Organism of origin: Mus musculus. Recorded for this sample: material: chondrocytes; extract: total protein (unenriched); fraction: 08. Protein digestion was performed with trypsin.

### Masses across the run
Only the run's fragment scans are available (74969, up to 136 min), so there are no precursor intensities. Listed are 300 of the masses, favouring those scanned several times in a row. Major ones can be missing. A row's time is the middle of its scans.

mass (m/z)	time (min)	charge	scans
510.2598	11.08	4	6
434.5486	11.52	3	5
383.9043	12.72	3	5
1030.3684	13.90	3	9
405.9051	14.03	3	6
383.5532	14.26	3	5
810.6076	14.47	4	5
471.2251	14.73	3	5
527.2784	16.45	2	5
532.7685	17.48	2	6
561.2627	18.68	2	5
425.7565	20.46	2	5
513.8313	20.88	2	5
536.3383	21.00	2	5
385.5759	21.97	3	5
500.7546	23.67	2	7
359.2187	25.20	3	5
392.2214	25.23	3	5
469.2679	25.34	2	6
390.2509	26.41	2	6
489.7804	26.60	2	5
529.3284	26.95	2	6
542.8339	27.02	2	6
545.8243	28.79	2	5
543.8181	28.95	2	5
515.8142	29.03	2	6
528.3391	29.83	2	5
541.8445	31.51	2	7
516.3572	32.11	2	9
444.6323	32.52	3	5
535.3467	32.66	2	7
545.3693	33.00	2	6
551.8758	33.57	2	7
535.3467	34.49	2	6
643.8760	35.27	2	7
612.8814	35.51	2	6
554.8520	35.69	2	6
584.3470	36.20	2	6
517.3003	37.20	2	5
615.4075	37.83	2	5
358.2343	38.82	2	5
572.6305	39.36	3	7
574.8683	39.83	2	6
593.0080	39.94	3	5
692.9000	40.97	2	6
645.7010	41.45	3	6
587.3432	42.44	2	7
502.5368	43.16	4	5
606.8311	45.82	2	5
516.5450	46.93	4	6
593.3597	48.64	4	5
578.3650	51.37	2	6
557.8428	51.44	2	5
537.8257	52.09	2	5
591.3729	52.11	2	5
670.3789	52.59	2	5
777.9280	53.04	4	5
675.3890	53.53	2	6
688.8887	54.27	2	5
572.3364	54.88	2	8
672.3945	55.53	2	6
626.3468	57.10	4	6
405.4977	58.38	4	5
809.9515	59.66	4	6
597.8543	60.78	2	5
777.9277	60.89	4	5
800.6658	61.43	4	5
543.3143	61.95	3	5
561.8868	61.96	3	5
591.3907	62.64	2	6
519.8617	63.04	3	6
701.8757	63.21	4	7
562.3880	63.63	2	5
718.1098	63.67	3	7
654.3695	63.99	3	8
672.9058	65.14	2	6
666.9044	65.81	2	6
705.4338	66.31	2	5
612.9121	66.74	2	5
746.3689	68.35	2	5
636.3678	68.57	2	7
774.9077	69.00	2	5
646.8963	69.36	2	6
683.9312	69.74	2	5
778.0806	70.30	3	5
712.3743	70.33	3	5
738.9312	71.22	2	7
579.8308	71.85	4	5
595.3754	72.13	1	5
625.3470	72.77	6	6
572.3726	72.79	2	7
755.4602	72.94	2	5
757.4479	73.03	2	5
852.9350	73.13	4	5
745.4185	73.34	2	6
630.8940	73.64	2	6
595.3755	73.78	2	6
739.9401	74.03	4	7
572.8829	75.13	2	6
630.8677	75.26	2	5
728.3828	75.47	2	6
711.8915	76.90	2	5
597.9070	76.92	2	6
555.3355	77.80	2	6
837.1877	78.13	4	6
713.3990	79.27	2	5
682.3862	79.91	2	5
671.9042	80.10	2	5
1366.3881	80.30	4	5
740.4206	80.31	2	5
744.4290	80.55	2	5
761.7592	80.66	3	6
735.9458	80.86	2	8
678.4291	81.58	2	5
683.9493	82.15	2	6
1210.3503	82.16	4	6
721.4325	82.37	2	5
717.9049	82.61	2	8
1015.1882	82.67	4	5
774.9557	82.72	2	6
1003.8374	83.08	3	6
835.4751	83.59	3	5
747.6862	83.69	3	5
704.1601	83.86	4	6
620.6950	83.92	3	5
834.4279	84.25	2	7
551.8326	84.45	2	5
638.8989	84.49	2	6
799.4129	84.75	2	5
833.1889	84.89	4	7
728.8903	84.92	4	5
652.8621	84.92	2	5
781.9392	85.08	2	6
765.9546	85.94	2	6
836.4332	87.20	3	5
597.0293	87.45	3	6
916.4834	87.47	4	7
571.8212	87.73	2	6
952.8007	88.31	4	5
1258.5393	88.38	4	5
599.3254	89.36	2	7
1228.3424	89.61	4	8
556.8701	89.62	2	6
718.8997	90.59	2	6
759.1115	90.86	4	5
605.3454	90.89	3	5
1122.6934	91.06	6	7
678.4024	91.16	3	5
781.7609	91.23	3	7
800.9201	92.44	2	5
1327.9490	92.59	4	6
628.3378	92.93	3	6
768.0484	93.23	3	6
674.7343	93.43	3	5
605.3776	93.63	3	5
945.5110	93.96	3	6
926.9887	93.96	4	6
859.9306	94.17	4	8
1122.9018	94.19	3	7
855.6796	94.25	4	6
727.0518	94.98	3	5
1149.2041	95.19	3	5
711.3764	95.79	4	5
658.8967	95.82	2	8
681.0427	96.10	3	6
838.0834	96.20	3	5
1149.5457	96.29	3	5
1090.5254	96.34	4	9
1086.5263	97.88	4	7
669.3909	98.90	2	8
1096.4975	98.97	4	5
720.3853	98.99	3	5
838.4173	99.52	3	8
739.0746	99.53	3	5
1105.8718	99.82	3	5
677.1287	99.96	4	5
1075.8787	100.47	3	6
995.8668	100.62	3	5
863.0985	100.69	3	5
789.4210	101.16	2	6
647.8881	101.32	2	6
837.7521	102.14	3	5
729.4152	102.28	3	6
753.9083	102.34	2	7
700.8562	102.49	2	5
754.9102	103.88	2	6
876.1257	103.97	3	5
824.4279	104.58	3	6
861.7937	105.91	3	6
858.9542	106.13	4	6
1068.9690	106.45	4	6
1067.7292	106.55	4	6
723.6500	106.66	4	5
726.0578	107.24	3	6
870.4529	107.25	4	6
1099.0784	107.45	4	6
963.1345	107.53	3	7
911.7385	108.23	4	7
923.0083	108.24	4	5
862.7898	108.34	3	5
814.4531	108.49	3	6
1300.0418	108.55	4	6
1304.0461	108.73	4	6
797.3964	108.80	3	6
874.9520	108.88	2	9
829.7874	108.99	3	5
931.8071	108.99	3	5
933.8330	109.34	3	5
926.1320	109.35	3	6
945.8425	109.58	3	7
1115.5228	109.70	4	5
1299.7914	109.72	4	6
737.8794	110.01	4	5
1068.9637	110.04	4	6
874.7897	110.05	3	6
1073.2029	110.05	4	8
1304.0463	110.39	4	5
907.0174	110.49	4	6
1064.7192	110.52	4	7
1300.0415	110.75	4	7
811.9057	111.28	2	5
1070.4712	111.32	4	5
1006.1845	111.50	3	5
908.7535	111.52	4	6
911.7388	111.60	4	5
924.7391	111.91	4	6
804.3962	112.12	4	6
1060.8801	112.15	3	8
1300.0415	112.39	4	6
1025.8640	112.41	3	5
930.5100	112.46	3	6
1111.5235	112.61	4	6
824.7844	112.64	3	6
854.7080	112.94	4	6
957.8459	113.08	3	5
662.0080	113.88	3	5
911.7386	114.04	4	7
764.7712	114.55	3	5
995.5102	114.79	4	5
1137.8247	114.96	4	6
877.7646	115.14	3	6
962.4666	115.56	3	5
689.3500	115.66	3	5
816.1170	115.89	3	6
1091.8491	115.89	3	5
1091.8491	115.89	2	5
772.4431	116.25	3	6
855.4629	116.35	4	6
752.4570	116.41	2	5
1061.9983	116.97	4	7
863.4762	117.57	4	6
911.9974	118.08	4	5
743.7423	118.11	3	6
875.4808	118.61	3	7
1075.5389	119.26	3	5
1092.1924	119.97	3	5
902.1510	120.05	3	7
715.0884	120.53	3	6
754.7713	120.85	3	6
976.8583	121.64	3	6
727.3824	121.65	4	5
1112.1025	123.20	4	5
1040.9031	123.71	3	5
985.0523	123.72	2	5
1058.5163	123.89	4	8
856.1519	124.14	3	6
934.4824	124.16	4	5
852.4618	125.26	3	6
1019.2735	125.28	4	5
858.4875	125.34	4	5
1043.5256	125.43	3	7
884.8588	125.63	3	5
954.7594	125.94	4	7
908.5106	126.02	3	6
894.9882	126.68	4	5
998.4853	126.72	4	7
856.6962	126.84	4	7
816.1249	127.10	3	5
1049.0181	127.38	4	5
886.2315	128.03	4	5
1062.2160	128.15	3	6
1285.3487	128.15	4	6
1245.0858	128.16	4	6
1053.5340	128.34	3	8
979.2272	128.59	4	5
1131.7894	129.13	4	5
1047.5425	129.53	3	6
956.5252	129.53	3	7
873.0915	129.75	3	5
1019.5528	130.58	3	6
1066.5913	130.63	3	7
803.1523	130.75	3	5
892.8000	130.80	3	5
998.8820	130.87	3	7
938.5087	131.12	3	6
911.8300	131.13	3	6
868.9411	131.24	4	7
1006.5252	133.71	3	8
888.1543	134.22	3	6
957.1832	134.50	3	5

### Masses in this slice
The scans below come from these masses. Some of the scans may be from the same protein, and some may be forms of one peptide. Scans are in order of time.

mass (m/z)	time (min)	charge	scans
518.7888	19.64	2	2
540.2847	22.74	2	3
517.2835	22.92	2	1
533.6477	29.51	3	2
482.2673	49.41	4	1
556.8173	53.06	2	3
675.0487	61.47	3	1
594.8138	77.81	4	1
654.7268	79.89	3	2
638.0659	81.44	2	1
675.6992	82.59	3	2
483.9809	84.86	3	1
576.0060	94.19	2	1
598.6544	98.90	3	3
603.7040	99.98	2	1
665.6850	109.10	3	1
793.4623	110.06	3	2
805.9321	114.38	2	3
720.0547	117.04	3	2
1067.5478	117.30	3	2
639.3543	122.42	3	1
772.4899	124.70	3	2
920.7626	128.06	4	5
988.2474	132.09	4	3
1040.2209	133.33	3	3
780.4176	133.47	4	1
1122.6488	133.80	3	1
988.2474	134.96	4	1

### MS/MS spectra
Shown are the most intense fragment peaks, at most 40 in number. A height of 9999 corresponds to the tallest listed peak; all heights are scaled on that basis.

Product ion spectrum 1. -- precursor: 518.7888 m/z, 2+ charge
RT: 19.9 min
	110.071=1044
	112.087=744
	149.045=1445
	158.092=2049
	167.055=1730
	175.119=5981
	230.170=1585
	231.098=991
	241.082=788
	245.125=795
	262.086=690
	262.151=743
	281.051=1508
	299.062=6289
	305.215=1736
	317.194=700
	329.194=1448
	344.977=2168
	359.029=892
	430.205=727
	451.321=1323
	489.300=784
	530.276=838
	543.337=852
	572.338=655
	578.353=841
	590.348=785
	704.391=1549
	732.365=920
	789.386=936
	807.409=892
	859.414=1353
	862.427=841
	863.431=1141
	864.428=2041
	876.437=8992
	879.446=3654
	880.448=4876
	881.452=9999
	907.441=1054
Potential peptides:
- [TMTpro]-PSTNASR 99%
Fragment ions: 175.12 -> y1, 262.15 -> y2, 489.30 -> b2, 590.35 -> b3, 704.39 -> b4, 158.09 -> y1-NH3, 245.13 -> y2-NH3, 430.21 -> y4-NH3, 572.34 -> b3-H2O, 112.09 -> R-NH3 immonium, 305.22 -> tag ion

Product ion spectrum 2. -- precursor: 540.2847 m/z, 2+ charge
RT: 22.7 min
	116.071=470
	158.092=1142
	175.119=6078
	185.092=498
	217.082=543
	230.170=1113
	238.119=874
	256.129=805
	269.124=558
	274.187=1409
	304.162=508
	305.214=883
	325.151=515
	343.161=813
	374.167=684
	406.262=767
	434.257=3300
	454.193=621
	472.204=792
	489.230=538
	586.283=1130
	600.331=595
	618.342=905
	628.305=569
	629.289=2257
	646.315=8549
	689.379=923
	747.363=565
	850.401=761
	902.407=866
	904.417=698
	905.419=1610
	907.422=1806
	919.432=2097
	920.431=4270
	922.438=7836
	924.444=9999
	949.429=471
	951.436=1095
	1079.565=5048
Potential peptides:
- [TMTpro]-EPSASER 98%
Fragment ions: 175.12 -> y1, 304.16 -> y2, 646.32 -> y6, 434.26 -> b1, 618.34 -> b3, 689.38 -> b4, 158.09 -> y1-NH3, 374.17 -> y3-NH3, 628.31 -> y6-H2O, 629.29 -> y6-NH3, 600.33 -> b3-H2O, 406.26 -> a1, 1079.57 -> parent, 238.12 -> internal-PSA-H2O, 256.13 -> internal-PSA, 343.16 -> internal-PSAS, 472.20 -> internal-PSASE, 305.21 -> tag ion

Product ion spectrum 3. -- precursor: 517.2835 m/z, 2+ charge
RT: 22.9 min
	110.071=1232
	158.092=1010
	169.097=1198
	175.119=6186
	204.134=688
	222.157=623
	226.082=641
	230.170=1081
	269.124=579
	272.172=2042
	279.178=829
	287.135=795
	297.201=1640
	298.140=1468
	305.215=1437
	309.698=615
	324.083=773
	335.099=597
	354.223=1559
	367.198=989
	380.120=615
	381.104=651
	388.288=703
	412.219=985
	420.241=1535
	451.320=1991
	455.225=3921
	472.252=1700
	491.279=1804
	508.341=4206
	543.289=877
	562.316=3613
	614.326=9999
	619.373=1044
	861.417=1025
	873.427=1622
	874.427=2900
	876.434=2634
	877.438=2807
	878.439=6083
Potential peptides:
- [TMTpro]-DAAPAER 95%
Fragment ions: 175.12 -> y1, 472.25 -> y4, 543.29 -> y5, 614.33 -> y6, 420.24 -> b1, 491.28 -> b2, 562.32 -> b3, 158.09 -> y1-NH3, 287.14 -> y2-NH3, 455.23 -> y4-NH3, 169.10 -> internal-AP, 298.14 -> internal-PAE, 305.22 -> tag ion

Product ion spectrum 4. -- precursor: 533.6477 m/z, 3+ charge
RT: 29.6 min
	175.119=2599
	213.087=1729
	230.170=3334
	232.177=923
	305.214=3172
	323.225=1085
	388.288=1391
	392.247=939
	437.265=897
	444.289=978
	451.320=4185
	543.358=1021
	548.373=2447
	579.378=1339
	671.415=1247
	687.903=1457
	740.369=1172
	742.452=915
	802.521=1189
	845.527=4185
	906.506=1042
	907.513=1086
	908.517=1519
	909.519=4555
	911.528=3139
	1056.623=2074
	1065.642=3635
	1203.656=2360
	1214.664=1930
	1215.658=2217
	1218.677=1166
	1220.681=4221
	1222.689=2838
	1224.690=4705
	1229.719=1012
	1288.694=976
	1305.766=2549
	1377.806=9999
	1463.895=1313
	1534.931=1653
Potential peptides:
- [TMTpro]-RVQANM[Oxidation]GAK[TMTpro] 90%
Fragment ions: 451.32 -> y1, 579.38 -> y3, 437.27 -> b5++, 543.36 -> b2-NH3, 671.42 -> b3-NH3, 742.45 -> b4-NH3, 305.21 -> tag ion

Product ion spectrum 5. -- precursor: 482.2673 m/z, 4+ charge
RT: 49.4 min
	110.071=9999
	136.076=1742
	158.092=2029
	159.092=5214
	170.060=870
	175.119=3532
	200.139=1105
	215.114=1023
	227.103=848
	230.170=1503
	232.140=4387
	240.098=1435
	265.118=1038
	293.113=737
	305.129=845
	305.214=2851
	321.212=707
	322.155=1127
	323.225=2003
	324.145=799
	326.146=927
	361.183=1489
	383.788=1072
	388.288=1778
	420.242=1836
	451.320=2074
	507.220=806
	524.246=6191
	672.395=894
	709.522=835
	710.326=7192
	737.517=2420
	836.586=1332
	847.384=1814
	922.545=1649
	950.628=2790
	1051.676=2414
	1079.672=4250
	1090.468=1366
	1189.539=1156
Potential peptides:
- [TMTpro]-K[TMTpro]VNEHWYEGR 99%
Fragment ions: 175.12 -> y1, 232.14 -> y2, 361.18 -> y3, 524.25 -> y4, 710.33 -> y5, 847.38 -> y6, 326.15 -> y7+++, 1090.47 -> y8, 1189.54 -> y9, 737.52 -> b1, 836.59 -> b2, 950.63 -> b3, 1079.67 -> b4, 158.09 -> y1-NH3, 215.11 -> y2-NH3, 507.22 -> y4-NH3, 709.52 -> a1, 1051.68 -> a4, 265.12 -> internal-YE-CO, 293.11 -> internal-YE, 324.15 -> internal-HW, 110.07 -> H immonium, 136.08 -> Y immonium, 159.09 -> W immonium, 305.21 -> tag ion

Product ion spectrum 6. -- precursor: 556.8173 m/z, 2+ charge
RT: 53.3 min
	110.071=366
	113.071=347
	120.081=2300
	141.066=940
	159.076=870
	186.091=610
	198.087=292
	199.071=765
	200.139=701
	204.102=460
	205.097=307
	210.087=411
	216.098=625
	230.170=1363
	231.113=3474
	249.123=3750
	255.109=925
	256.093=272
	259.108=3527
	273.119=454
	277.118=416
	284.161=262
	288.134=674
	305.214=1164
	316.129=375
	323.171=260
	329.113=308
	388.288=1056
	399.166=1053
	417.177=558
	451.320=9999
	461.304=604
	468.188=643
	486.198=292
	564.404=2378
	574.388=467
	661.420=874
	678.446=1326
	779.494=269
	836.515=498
Potential peptides:
- EFGTNIK[TMTpro] 99%
Fragment ions: 451.32 -> y1, 564.40 -> y2, 678.45 -> y3, 779.49 -> y4, 836.52 -> y5, 277.12 -> b2, 661.42 -> y3-NH3, 259.11 -> b2-H2O, 316.13 -> b3-H2O, 417.18 -> b4-H2O, 249.12 -> a2, 141.07 -> internal-GT-H2O, 159.08 -> internal-GT, 198.09 -> internal-TN-H2O, 205.10 -> internal-FG, 216.10 -> internal-TN, 255.11 -> internal-GTN-H2O, 273.12 -> internal-GTN, 120.08 -> F immonium, 305.21 -> tag ion

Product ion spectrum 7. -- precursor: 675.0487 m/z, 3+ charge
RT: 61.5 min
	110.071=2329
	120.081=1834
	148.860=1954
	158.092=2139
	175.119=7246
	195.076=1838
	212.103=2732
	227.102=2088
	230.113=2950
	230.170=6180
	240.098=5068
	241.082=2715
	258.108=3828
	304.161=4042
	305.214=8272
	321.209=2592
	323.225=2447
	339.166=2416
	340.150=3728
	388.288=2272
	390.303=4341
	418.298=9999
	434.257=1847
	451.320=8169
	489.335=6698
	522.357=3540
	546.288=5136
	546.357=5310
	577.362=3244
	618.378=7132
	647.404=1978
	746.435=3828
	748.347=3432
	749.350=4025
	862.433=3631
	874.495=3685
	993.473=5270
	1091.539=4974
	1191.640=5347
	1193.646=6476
Potential peptides:
- [TMTpro]-LAEQQLQEEQAK[TMTpro] 99%
Fragment ions: 451.32 -> y1, 522.36 -> y2, 418.30 -> b1, 489.34 -> b2, 618.38 -> b3, 746.44 -> b4, 874.50 -> b5, 390.30 -> a1, 305.21 -> tag ion

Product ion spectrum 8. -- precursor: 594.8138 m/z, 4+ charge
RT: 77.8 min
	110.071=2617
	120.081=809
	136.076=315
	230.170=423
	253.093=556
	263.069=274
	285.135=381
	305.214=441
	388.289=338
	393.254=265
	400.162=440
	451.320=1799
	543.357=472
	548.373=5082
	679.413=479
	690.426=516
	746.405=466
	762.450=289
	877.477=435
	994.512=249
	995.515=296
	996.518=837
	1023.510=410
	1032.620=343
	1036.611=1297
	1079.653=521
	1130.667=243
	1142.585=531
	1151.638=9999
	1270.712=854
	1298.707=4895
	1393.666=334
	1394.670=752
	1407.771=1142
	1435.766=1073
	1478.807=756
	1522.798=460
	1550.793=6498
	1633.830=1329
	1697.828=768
Potential peptides:
- [TMTpro]-RVFITDDFHDM[Oxidation]MPK[TMTpro] 98%
Fragment ions: 451.32 -> y1, 548.37 -> y2, 679.41 -> y3, 1036.61 -> b6, 1151.64 -> b7, 1298.71 -> b8, 1435.77 -> b9, 1550.79 -> b10, 1697.83 -> b11, 762.45 -> y4-CH4SO, 877.48 -> y5-CH4SO, 543.36 -> b2-NH3, 690.43 -> b3-NH3, 1633.83 -> b11-CH4SO, 1270.71 -> a8, 1407.77 -> a9, 1522.80 -> a10, 253.09 -> internal-HD, 263.07 -> internal-DM[Oxidation], 285.14 -> internal-FH, 400.16 -> internal-DFH, 110.07 -> H immonium, 120.08 -> F immonium, 305.21 -> tag ion

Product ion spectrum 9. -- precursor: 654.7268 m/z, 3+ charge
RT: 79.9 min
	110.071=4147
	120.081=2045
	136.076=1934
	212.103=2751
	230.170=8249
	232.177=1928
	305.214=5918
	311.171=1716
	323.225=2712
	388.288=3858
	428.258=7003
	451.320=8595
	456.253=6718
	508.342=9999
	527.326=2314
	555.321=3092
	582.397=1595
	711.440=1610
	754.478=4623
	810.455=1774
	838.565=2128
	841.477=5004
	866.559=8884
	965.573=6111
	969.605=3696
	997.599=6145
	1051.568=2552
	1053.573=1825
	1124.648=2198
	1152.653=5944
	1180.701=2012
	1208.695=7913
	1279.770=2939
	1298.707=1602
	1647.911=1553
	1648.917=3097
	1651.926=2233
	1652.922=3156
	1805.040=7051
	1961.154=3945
Potential peptides:
- [TMTpro]-K[TMTpro]EMPNVFGK[TMTpro] 99%
Fragment ions: 451.32 -> y1, 508.34 -> y2, 754.48 -> y4, 965.57 -> y6, 866.56 -> b2, 997.60 -> b3, 1208.70 -> b5, 838.57 -> a2, 969.61 -> a3, 1180.70 -> a5, 311.17 -> internal-PNV, 120.08 -> F immonium, 305.21 -> tag ion

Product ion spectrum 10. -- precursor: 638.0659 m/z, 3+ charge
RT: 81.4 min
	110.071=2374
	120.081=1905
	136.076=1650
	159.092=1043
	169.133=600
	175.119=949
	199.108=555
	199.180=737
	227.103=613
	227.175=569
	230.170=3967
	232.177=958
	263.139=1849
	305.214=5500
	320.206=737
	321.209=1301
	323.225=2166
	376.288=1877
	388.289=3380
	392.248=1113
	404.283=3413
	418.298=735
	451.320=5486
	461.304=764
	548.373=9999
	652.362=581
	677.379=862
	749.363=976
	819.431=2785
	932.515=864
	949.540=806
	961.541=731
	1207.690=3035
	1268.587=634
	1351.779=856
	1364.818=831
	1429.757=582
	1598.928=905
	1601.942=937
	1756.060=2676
Potential peptides:
- [TMTpro]-VWNDLK[TMTpro]PK[TMTpro] 99%
Fragment ions: 451.32 -> y1, 548.37 -> y2, 404.28 -> b1, 819.43 -> b4, 932.52 -> b5, 1364.82 -> b6, 376.29 -> a1, 159.09 -> W immonium, 305.21 -> tag ion

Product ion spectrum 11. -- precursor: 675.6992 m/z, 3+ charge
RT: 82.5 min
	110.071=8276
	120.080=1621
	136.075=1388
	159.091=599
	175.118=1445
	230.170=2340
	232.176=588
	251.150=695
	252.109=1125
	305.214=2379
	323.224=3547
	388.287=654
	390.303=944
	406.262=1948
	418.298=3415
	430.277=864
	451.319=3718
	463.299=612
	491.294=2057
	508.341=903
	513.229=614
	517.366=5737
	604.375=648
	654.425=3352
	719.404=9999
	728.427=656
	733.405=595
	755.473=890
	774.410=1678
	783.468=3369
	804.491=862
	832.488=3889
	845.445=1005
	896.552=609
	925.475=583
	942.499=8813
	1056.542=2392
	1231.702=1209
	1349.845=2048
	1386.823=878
Potential peptides:
- [TMTpro]-WIDIHNPATNEVVGR 99%
Fragment ions: 175.12 -> y1, 430.28 -> y4, 774.41 -> y7, 845.45 -> y8, 942.50 -> y9, 1056.54 -> y10, 491.29 -> b1, 604.38 -> b2, 719.40 -> b3, 832.49 -> b4, 925.48 -> y9-NH3, 463.30 -> a1, 804.49 -> a4, 251.15 -> internal-IH, 252.11 -> internal-HN, 513.23 -> internal-PATNE, 110.07 -> H immonium, 159.09 -> W immonium, 305.21 -> tag ion

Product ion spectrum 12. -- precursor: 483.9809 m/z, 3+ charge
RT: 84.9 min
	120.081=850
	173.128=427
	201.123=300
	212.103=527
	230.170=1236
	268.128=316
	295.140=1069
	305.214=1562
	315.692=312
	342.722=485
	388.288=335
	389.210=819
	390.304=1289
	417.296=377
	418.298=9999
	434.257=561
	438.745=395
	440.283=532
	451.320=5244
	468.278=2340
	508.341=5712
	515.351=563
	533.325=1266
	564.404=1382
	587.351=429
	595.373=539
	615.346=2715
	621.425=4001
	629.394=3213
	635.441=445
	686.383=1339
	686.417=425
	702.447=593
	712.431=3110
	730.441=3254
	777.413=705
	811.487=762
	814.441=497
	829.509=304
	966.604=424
Potential peptides:
- [TMTpro]-LPNTVLGK[TMTpro] 99%
Fragment ions: 451.32 -> y1, 508.34 -> y2, 621.43 -> y3, 418.30 -> b1, 515.35 -> b2, 629.39 -> b3, 730.44 -> b4, 829.51 -> b5, 712.43 -> b4-H2O, 390.30 -> a1, 702.45 -> a4, 173.13 -> internal-TV-CO, 201.12 -> internal-TV, 212.10 -> internal-PN, 305.21 -> tag ion

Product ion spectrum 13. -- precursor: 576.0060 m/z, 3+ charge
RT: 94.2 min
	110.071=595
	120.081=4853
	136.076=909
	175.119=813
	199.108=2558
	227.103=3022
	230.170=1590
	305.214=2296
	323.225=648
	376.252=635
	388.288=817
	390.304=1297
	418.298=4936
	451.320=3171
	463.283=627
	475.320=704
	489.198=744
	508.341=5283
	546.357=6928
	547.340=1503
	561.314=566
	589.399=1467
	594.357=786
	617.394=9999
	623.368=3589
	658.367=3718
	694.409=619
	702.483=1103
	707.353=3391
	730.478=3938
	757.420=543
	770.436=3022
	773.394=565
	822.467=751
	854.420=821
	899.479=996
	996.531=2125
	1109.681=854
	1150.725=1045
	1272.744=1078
Potential peptides:
- [TMTpro]-IQALPEFDGK[TMTpro] 99%
Fragment ions: 451.32 -> y1, 508.34 -> y2, 623.37 -> y3, 770.44 -> y4, 899.48 -> y5, 996.53 -> y6, 418.30 -> b1, 546.36 -> b2, 617.39 -> b3, 730.48 -> b4, 390.30 -> a1, 589.40 -> a3, 702.48 -> a4, 199.11 -> internal-PE-CO, 227.10 -> internal-PE, 489.20 -> internal-PEFD, 120.08 -> F immonium, 305.21 -> tag ion

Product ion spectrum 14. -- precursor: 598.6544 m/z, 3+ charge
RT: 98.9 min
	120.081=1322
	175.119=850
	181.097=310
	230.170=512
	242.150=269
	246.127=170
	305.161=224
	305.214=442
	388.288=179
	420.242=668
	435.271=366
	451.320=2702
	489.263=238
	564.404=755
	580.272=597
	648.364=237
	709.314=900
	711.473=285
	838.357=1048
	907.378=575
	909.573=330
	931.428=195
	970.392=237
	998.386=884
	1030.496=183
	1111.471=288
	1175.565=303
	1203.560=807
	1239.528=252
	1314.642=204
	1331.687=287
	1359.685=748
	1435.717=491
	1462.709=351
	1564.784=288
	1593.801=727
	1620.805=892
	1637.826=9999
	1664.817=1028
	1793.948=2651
Potential peptides:
- [TMTpro]-GTQGVVTNFEIFR + a sodium ion in place of a proton (+21.982 Da) (site open) 40%
Fragment ions: 175.12 -> y1, 435.27 -> y3, 648.36 -> b4, 1359.69 -> b10, 305.16 -> y2-NH3, 931.43 -> y7-NH3, 1030.50 -> y8-NH3, 1314.64 -> y11-NH3, 1331.69 -> a10, 1793.95 -> parent, 120.08 -> F immonium, 305.21 -> tag ion

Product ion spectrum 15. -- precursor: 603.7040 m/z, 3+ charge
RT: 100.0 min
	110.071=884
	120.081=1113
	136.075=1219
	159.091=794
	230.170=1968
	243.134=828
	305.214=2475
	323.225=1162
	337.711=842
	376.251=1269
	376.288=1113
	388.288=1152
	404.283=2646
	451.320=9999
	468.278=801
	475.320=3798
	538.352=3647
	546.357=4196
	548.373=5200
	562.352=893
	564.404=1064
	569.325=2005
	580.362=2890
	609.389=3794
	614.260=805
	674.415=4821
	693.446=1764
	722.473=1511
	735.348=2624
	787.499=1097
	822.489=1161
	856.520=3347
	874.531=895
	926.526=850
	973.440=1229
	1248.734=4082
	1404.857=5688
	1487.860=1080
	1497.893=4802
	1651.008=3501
Potential peptides:
- [TMTpro]-AVAQLSLELEK[TMTpro] 99%
Fragment ions: 451.32 -> y1, 580.36 -> y2, 693.45 -> y3, 822.49 -> y4, 376.25 -> b1, 475.32 -> b2, 546.36 -> b3, 674.42 -> b4, 787.50 -> b5, 874.53 -> b6, 562.35 -> y2-H2O, 856.52 -> b6-H2O, 305.21 -> tag ion

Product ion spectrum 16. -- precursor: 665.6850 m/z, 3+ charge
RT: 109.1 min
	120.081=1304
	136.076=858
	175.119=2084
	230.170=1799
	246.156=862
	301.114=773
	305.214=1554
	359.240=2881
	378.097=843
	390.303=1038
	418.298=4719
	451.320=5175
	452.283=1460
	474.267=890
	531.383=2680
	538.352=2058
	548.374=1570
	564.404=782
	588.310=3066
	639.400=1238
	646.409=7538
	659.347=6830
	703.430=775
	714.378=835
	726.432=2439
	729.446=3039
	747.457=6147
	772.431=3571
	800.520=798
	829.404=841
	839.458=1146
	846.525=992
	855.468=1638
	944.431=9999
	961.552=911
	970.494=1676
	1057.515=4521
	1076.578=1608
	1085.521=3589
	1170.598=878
Potential peptides:
- [TMTpro]-LLDTVDDM[Oxidation]LANDIAR 99%
Fragment ions: 175.12 -> y1, 246.16 -> y2, 359.24 -> y3, 474.27 -> y4, 588.31 -> y5, 659.35 -> y6, 772.43 -> y7, 418.30 -> b1, 531.38 -> b2, 646.41 -> b3, 747.46 -> b4, 846.53 -> b5, 961.55 -> b6, 1076.58 -> b7, 855.47 -> y8-CH4SO, 970.49 -> y9-CH4SO, 1085.52 -> y10-CH4SO, 729.45 -> b4-H2O, 390.30 -> a1, 301.11 -> internal-AND, 378.10 -> internal-DDM[Oxidation], 305.21 -> tag ion

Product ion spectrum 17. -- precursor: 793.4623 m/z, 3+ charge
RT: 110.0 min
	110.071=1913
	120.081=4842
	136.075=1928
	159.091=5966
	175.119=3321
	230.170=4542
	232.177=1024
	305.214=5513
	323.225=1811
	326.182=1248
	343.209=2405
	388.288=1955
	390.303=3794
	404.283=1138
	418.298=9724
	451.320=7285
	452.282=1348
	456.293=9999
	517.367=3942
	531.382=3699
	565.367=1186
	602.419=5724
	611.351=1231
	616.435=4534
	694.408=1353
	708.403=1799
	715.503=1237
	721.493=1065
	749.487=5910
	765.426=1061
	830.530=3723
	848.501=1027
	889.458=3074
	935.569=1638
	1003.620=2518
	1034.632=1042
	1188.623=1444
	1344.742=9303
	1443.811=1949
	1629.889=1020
Potential peptides:
- [TMTpro]-IIAFWVPEDK[TMTpro]DIPAR 99%
Fragment ions: 175.12 -> y1, 343.21 -> y3, 456.29 -> y4, 1003.62 -> y6, 1344.74 -> y9, 1443.81 -> y10, 1629.89 -> y11, 418.30 -> b1, 531.38 -> b2, 602.42 -> b3, 749.49 -> b4, 935.57 -> b5, 1034.63 -> b6, 326.18 -> y3-NH3, 390.30 -> a1, 721.49 -> a4, 889.46 -> internal-PEDK[TMTpro]D, 120.08 -> F immonium, 159.09 -> W immonium, 305.21 -> tag ion

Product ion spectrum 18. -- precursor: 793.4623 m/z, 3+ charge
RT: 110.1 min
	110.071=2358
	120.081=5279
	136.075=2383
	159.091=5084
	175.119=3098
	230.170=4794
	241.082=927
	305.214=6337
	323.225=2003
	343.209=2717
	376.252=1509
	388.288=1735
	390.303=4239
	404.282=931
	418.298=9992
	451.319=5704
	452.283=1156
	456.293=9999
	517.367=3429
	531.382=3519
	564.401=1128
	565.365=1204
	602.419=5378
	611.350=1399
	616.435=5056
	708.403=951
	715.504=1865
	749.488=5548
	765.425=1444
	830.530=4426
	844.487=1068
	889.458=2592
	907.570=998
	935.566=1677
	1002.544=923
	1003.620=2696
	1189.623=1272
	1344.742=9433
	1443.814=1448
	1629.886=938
Same precursor as scan 17 and at about the same time. The peaks in common include scan 17's b5, y1, y3, y4, y6, y9, y10 and y11.
Potential peptides:
- [TMTpro]-IIAFWVPEDK[TMTpro]DIPAR 99%
Fragment ions: 175.12 -> y1, 343.21 -> y3, 456.29 -> y4, 1003.62 -> y6, 1344.74 -> y9, 1443.81 -> y10, 1629.89 -> y11, 418.30 -> b1, 531.38 -> b2, 602.42 -> b3, 749.49 -> b4, 935.57 -> b5, 390.30 -> a1, 907.57 -> a5, 889.46 -> internal-PEDK[TMTpro]D, 1002.54 -> internal-PEDK[TMTpro]DI, 120.08 -> F immonium, 159.09 -> W immonium, 305.21 -> tag ion

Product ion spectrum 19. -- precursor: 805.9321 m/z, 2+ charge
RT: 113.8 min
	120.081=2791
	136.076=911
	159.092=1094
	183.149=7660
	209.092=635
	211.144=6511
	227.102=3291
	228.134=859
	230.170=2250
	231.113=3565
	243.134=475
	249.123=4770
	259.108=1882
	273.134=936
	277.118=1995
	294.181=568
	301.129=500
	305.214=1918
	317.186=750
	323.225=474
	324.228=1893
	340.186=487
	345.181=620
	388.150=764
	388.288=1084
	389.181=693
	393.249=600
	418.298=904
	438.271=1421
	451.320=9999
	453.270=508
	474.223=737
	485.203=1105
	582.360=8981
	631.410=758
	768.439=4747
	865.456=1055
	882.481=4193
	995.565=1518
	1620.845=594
Potential peptides:
- EFEPLLNWMK[TMTpro] 99%
Fragment ions: 451.32 -> y1, 582.36 -> y2, 768.44 -> y3, 882.48 -> y4, 995.57 -> y5, 277.12 -> b2, 865.46 -> y4-NH3, 259.11 -> b2-H2O, 388.15 -> b3-H2O, 485.20 -> b4-H2O, 249.12 -> a2, 183.15 -> internal-PL-CO, 209.09 -> internal-EP-H2O, 211.14 -> internal-PL, 227.10 -> internal-EP, 228.13 -> internal-LN, 273.13 -> internal-NW-CO, 301.13 -> internal-NW, 324.23 -> internal-PLL, 340.19 -> internal-EPL, 438.27 -> internal-PLLN, 453.27 -> internal-EPLL, 120.08 -> F immonium, 159.09 -> W immonium, 305.21 -> tag ion

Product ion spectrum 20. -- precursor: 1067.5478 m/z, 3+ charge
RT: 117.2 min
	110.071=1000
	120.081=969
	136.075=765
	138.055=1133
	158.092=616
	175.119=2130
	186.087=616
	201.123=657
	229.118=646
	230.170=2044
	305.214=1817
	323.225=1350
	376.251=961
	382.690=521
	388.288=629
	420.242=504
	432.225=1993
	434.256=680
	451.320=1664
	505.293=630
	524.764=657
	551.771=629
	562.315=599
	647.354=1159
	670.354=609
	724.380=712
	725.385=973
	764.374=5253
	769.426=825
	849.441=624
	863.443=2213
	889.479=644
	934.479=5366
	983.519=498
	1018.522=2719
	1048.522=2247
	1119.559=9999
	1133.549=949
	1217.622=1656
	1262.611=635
Potential peptides:
- [TMTpro]-EQELSEEDK[TMTpro]QLQDELEMLVER via the M+2 peak 45%
- [TMTpro]-EQELSEEDK[TMTpro]QLQ[Deamidated]DELEMLVER via the M+1 peak 35%
- [TMTpro]-EQELSEEDK[TMTpro]Q[Deamidated]LQDELEMLVER via the M+1 peak 10%
The 1 Da shift has two readings: isotope or deamidation.
Fragment ions under the best match: 175.12 -> y1, 647.35 -> y5, 889.48 -> y7, 1018.52 -> y8, 1133.55 -> y9, 434.26 -> b1, 562.32 -> b2, 158.09 -> y1-NH3, 305.21 -> tag ion

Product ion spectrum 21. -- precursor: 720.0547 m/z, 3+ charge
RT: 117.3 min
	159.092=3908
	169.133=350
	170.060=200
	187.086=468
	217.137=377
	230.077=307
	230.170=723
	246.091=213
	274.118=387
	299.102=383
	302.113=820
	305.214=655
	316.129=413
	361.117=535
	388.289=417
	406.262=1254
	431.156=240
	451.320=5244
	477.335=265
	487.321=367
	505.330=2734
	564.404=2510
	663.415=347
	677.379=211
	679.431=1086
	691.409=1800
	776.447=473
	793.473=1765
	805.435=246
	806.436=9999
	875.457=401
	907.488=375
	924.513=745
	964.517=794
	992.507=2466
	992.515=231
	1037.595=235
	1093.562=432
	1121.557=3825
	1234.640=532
Potential peptides:
- [TMTpro]-TVWDWELMNDIK[TMTpro] 99%
Fragment ions: 451.32 -> y1, 564.40 -> y2, 679.43 -> y3, 793.47 -> y4, 924.51 -> y5, 1037.60 -> y6, 406.26 -> b1, 505.33 -> b2, 691.41 -> b3, 806.44 -> b4, 992.52 -> b5, 1121.56 -> b6, 1234.64 -> b7, 776.45 -> y4-NH3, 907.49 -> y5-NH3, 487.32 -> b2-H2O, 477.34 -> a2, 663.42 -> a3, 964.52 -> a5, 1093.56 -> a6, 230.08 -> internal-ND, 246.09 -> internal-MN, 274.12 -> internal-WD-CO, 302.11 -> internal-WD, 316.13 -> internal-WE, 361.12 -> internal-MND, 431.16 -> internal-DWE, 159.09 -> W immonium, 305.21 -> tag ion

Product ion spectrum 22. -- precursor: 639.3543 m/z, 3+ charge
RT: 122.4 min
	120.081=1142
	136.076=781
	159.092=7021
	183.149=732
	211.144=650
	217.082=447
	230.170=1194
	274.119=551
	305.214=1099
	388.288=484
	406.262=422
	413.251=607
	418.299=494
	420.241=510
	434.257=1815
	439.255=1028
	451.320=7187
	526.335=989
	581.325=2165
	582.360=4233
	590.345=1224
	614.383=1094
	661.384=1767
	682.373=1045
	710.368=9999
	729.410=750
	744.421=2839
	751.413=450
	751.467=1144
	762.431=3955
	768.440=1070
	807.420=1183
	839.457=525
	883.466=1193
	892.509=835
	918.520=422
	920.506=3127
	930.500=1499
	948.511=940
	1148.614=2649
Relative to scan 19, this peptide measures about 305.19 Da heavier. Shared peaks include scan 19's y1, y2 and y3.
Potential peptides:
- [TMTpro]-EFEPLLN[Deamidated]WMK[TMTpro] 99%
Fragment ions: 451.32 -> y1, 582.36 -> y2, 768.44 -> y3, 883.47 -> y4, 434.26 -> b1, 581.33 -> b2, 710.37 -> b3, 807.42 -> b4, 920.51 -> b5, 1148.61 -> b7, 751.41 -> y3-NH3, 406.26 -> a1, 682.37 -> a3, 892.51 -> a5, 183.15 -> internal-PL-CO, 211.14 -> internal-PL, 439.26 -> internal-PLLN[Deamidated], 120.08 -> F immonium, 159.09 -> W immonium, 305.21 -> tag ion

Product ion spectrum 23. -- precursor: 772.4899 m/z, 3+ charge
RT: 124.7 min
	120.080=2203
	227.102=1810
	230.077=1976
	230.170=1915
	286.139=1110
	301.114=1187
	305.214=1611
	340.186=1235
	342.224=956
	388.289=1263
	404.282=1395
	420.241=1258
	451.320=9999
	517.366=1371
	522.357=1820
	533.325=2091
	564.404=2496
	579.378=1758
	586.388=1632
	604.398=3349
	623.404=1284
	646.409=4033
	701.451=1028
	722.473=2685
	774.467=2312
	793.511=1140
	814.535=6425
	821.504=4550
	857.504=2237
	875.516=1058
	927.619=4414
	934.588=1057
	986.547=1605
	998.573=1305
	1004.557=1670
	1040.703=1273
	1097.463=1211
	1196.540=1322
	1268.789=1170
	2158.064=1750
Potential peptides:
- [TMTpro]-VLSPILLNNILPTTAK[TMTpro] 99%
Fragment ions: 451.32 -> y1, 522.36 -> y2, 623.40 -> y3, 821.50 -> y5, 934.59 -> y6, 404.28 -> b1, 517.37 -> b2, 604.40 -> b3, 701.45 -> b4, 814.54 -> b5, 927.62 -> b6, 1040.70 -> b7, 1268.79 -> b9, 586.39 -> b3-H2O, 305.21 -> tag ion

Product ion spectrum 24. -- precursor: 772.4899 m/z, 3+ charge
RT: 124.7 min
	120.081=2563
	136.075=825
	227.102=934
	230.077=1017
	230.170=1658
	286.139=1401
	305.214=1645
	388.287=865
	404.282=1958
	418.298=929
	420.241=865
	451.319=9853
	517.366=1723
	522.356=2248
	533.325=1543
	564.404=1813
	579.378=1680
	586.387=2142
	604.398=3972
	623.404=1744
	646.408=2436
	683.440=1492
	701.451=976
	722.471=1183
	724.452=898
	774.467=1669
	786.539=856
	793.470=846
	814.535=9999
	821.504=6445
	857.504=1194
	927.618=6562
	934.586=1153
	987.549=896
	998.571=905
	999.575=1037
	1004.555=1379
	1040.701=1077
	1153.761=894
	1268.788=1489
The same precursor as scan 23 and at about the same time. Shared peaks include that scan's b6, b7, b9, y1, y2, y3, y5 and y6.
Potential peptides:
- [TMTpro]-VLSPILLNNILPTTAK[TMTpro] 99%
Fragment ions: 451.32 -> y1, 522.36 -> y2, 623.40 -> y3, 724.45 -> y4, 821.50 -> y5, 934.59 -> y6, 404.28 -> b1, 517.37 -> b2, 604.40 -> b3, 701.45 -> b4, 814.54 -> b5, 927.62 -> b6, 1040.70 -> b7, 1268.79 -> b9, 586.39 -> b3-H2O, 683.44 -> b4-H2O, 786.54 -> a5, 305.21 -> tag ion

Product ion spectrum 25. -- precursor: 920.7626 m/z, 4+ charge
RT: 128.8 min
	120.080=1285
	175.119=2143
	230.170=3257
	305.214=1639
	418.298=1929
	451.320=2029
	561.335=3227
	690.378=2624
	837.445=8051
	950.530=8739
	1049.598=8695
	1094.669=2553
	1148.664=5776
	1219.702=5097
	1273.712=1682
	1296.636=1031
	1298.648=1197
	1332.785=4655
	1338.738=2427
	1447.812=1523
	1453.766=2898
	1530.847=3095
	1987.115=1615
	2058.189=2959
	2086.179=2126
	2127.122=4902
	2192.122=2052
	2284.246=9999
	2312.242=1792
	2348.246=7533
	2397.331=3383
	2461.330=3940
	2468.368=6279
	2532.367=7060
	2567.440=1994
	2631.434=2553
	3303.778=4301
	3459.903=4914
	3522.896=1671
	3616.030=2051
Potential peptides:
- [TMTpro]-IK[TMTpro]EDEDDK[TMTpro]TVM[Oxidation]DLAVVLFETATLR 99%
Fragment ions: 175.12 -> y1, 561.34 -> y5, 690.38 -> y6, 837.45 -> y7, 950.53 -> y8, 1049.60 -> y9, 1148.66 -> y10, 1219.70 -> y11, 1332.79 -> y12, 1447.81 -> y13, 418.30 -> b1, 1094.67 -> b4, 1338.74 -> b6, 1453.77 -> b7, 1987.12 -> b9, 2086.18 -> b10, 2348.25 -> b12, 2461.33 -> b13, 2532.37 -> b14, 2631.43 -> b15, 1530.85 -> y14-CH4SO, 2284.25 -> b12-CH4SO, 2397.33 -> b13-CH4SO, 2468.37 -> b14-CH4SO, 2567.44 -> b15-CH4SO, 2058.19 -> a10, 120.08 -> F immonium, 305.21 -> tag ion

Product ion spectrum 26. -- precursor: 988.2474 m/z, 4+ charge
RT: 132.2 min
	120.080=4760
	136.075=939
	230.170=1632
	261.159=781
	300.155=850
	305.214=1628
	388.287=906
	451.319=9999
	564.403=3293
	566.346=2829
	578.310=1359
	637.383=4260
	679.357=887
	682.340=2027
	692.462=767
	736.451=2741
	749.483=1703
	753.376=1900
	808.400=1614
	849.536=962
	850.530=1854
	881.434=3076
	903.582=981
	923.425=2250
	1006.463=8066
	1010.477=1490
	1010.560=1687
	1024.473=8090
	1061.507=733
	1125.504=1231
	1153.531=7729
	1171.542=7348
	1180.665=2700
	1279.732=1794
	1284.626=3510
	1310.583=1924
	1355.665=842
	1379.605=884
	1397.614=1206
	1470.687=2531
Potential peptides:
- [TMTpro]-M[Oxidation]TEAQEDGQSTSELIGQFGVGFYSAFLVADK[TMTpro] 90%
Fragment ions: 451.32 -> y1, 566.35 -> y2, 637.38 -> y3, 736.45 -> y4, 849.54 -> y5, 682.34 -> b3, 753.38 -> b4, 881.43 -> b5, 1010.48 -> b6, 1125.50 -> b7, 1310.58 -> b9, 1397.61 -> b10, 1061.51 -> b7-CH4SO, 1379.61 -> b10-H2O, 120.08 -> F immonium, 136.08 -> Y immonium, 305.21 -> tag ion

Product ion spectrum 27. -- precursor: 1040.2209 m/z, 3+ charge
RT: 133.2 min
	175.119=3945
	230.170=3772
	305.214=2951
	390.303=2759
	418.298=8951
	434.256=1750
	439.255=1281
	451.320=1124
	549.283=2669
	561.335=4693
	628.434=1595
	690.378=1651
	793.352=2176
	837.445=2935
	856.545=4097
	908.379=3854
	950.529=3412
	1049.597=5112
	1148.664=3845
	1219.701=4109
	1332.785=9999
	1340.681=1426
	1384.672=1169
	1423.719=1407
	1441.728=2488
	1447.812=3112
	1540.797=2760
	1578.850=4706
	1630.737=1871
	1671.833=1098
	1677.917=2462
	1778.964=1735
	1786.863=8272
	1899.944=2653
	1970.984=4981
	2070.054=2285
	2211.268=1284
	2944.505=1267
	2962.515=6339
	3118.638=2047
Compared with scan 25, this peptide measures about 561.38 Da lighter. The peaks in common include that scan's y6, y7, y8, y9, y10, y11, y12 and y13. Shifted by that mass: scan 25's b12 to 1786.86 (b10 here), b13 to 1899.94 (b11 here), b14 to 1970.98 (b12 here), b15 to 2070.05 (b13 here).
Potential peptides:
- [TMTpro]-EDEDDK[TMTpro]TVMDLAVVLFETATLR 99%
Fragment ions: 175.12 -> y1, 561.34 -> y5, 690.38 -> y6, 837.45 -> y7, 950.53 -> y8, 1049.60 -> y9, 1148.66 -> y10, 1219.70 -> y11, 1332.79 -> y12, 1447.81 -> y13, 1578.85 -> y14, 1677.92 -> y15, 1778.96 -> y16, 2211.27 -> y17, 434.26 -> b1, 549.28 -> b2, 793.35 -> b4, 908.38 -> b5, 1340.68 -> b6, 1441.73 -> b7, 1540.80 -> b8, 1671.83 -> b9, 1786.86 -> b10, 1899.94 -> b11, 1970.98 -> b12, 2070.05 -> b13, 1423.72 -> b7-H2O, 3118.64 -> parent, 305.21 -> tag ion

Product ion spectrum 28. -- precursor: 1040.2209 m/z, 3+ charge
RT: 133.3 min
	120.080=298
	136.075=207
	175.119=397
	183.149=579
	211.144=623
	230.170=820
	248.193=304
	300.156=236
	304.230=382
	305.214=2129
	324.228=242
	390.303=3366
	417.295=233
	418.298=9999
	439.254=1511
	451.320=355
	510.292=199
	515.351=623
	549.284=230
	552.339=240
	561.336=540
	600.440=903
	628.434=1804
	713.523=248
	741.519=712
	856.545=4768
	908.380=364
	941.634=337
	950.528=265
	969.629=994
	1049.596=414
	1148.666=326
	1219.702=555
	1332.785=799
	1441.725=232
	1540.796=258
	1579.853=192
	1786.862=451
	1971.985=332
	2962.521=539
Same precursor as scan 27 and at about the same time. Shared peaks include scan 27's b10, y1, y5, y8, y9, y10, y11 and y12.
Potential peptides:
- [TMTpro]-EDEDDK[TMTpro]TVMDLAVVLFETATLR 90%
Fragment ions: 175.12 -> y1, 561.34 -> y5, 950.53 -> y8, 1049.60 -> y9, 1148.67 -> y10, 1219.70 -> y11, 1332.79 -> y12, 549.28 -> b2, 908.38 -> b5, 1441.73 -> b7, 1540.80 -> b8, 1786.86 -> b10, 120.08 -> F immonium, 305.21 -> tag ion

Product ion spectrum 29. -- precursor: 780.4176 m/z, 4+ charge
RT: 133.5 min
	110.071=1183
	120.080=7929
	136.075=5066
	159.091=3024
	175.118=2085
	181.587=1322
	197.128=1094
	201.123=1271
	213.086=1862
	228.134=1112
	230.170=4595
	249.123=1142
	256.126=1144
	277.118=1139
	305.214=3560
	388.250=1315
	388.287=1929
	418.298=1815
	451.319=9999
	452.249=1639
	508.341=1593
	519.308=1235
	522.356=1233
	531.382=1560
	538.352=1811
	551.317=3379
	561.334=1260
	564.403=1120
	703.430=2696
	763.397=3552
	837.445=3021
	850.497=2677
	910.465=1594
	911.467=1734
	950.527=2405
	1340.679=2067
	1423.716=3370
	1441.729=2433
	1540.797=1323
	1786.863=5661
The same neutral mass as scan 27, at another charge and at about the same time. Shared peaks include that scan's b6, b7, b8, b10, y1, y5, y7 and y8.
Potential peptides:
- [TMTpro]-EDEDDK[TMTpro]TVMDLAVVLFETATLR 90%
Fragment ions: 175.12 -> y1, 561.33 -> y5, 837.45 -> y7, 950.53 -> y8, 1340.68 -> b6, 1441.73 -> b7, 1540.80 -> b8, 1786.86 -> b10, 1423.72 -> b7-H2O, 120.08 -> F immonium, 305.21 -> tag ion

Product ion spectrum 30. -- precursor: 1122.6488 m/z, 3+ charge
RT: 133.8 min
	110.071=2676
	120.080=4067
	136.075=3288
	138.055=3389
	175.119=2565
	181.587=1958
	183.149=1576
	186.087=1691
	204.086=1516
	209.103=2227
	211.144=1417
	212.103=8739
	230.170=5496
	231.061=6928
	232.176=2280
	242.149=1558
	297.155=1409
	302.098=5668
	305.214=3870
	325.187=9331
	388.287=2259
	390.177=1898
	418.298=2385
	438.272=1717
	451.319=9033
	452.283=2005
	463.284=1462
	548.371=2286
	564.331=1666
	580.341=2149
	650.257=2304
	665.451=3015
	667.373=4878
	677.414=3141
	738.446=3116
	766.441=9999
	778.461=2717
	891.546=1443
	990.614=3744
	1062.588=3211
Potential peptides:
- [TMTpro]-GTTITLVLK[TMTpro]EEASDYLELDTIK[TMTpro] via the M+1 peak 90%
Fragment ions: 451.32 -> y1, 665.45 -> y3, 463.28 -> b2, 564.33 -> b3, 677.41 -> b4, 778.46 -> b5, 891.55 -> b6, 990.61 -> b7, 136.08 -> Y immonium, 305.21 -> tag ion

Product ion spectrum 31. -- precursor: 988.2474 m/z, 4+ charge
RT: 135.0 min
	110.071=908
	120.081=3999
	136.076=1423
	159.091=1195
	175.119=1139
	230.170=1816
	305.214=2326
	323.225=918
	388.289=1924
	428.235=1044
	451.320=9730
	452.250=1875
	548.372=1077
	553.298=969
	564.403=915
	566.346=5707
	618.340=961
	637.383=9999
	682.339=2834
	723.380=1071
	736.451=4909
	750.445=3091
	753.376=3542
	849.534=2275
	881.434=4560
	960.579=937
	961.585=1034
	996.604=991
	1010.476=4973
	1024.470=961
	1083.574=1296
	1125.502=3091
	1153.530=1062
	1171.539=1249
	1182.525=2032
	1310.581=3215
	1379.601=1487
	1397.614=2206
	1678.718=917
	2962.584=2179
Same precursor as scan 26, but 3 min later. Shared peaks include scan 26's b7, b9, b10, y1, y2, y3, y4 and y5.
Potential peptides:
- [TMTpro]-M[Oxidation]TEAQEDGQSTSELIGQFGVGFYSAFLVADK[TMTpro] 99%
Fragment ions: 451.32 -> y1, 566.35 -> y2, 637.38 -> y3, 736.45 -> y4, 849.53 -> y5, 996.60 -> y6, 452.25 -> b1, 553.30 -> b2, 682.34 -> b3, 753.38 -> b4, 881.43 -> b5, 1010.48 -> b6, 1125.50 -> b7, 1182.53 -> b8, 1310.58 -> b9, 1397.61 -> b10, 618.34 -> b3-CH4SO, 1379.60 -> b10-H2O, 120.08 -> F immonium, 136.08 -> Y immonium, 305.21 -> tag ion

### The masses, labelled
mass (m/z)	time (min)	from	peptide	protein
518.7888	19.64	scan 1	[TMTpro]-PSTNASR	Dars1
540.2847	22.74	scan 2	[TMTpro]-EPSASER	Sorbs3
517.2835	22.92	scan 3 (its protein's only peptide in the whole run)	[TMTpro]-DAAPAER	Inafm2 (rests on one peptide)
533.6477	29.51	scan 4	[TMTpro]-RVQANM[Oxidation]GAK[TMTpro]	Aldh6a1
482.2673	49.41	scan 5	[TMTpro]-K[TMTpro]VNEHWYEGR	Sorbs3
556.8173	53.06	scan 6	EFGTNIK[TMTpro]	Hsp90b1
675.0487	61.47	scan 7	[TMTpro]-LAEQQLQEEQAK[TMTpro]	Incenp
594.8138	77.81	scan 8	[TMTpro]-RVFITDDFHDM[Oxidation]MPK[TMTpro]	Hsp90b1
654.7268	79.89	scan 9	[TMTpro]-K[TMTpro]EMPNVFGK[TMTpro]	Ehd1
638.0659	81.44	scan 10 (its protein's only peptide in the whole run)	[TMTpro]-VWNDLK[TMTpro]PK[TMTpro]	Snx8 (rests on one peptide)
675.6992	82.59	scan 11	[TMTpro]-WIDIHNPATNEVVGR	Aldh6a1
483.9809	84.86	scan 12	[TMTpro]-LPNTVLGK[TMTpro]	Ehd1
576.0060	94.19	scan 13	[TMTpro]-IQALPEFDGK[TMTpro]	Hsp90b1
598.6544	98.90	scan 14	[TMTpro]-GTQGVVTNFEIFR and a sodium ion in place of a proton (+21.982 Da), position not fixed by the fragments (only a guess)	Eif3b, if the peptide is right
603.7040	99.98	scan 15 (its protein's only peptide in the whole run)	[TMTpro]-AVAQLSLELEK[TMTpro]	Ccdc127 (rests on one peptide)
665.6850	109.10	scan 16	[TMTpro]-LLDTVDDM[Oxidation]LANDIAR	Ehd1
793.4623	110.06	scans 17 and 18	[TMTpro]-IIAFWVPEDK[TMTpro]DIPAR	Eif3b
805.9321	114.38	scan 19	EFEPLLNWMK[TMTpro]	Hsp90b1
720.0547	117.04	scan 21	[TMTpro]-TVWDWELMNDIK[TMTpro]	Hsp90b1
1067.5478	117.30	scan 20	[TMTpro]-EQELSEEDK[TMTpro]QLQDELEMLVER via the M+2 peak (uncertain)	Psmd2
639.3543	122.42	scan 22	[TMTpro]-EFEPLLN[Deamidated]WMK[TMTpro]	Hsp90b1
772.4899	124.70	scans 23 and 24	[TMTpro]-VLSPILLNNILPTTAK[TMTpro]	Incenp
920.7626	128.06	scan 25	[TMTpro]-IK[TMTpro]EDEDDK[TMTpro]TVM[Oxidation]DLAVVLFETATLR	Hsp90b1
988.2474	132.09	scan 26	[TMTpro]-M[Oxidation]TEAQEDGQSTSELIGQFGVGFYSAFLVADK[TMTpro]	Hsp90b1
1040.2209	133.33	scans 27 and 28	[TMTpro]-EDEDDK[TMTpro]TVMDLAVVLFETATLR	Hsp90b1
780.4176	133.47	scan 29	[TMTpro]-EDEDDK[TMTpro]TVMDLAVVLFETATLR	Hsp90b1
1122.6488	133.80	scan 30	[TMTpro]-GTTITLVLK[TMTpro]EEASDYLELDTIK[TMTpro] via the M+1 peak	Hsp90b1
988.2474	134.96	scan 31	[TMTpro]-M[Oxidation]TEAQEDGQSTSELIGQFGVGFYSAFLVADK[TMTpro]	Hsp90b1

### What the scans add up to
- Scans 2 and 5: 2 peptides of Vinexin (Sorbs3, Q9R1Z8). These scans cover residues 428-434 and 550-559 of its 733 residues.
- Scans 4 and 11: 2 peptides of Methylmalonate-semialdehyde/malonate-semialdehyde dehydrogenase [acylating], mitochondrial (Aldh6a1, Q9EQ20). These scans cover residues 56-70 and 279-287 of its 535 residues.
- Scans 6, 8, 13, 19, 21, 22, 25, 26, 27, 28, 29, 30 and 31: 9 peptides of Endoplasmin (Hsp90b1, P08113). These scans cover residues 178-208, 244-265, 329-340, 415-428, 487-493, 577-586, 614-623 and 701-724 of its 802 residues.
- Scans 7, 23 and 24: 2 peptides of Inner centromere protein (Incenp, Q9WU62). These scans cover residues 257-272 and 735-746 of its 880 residues.
- Scans 9, 12 and 16: 3 peptides of EH domain-containing protein 1 (Ehd1, Q9WVK4). These scans cover residues 316-324, 378-392 and 476-483 of its 534 residues.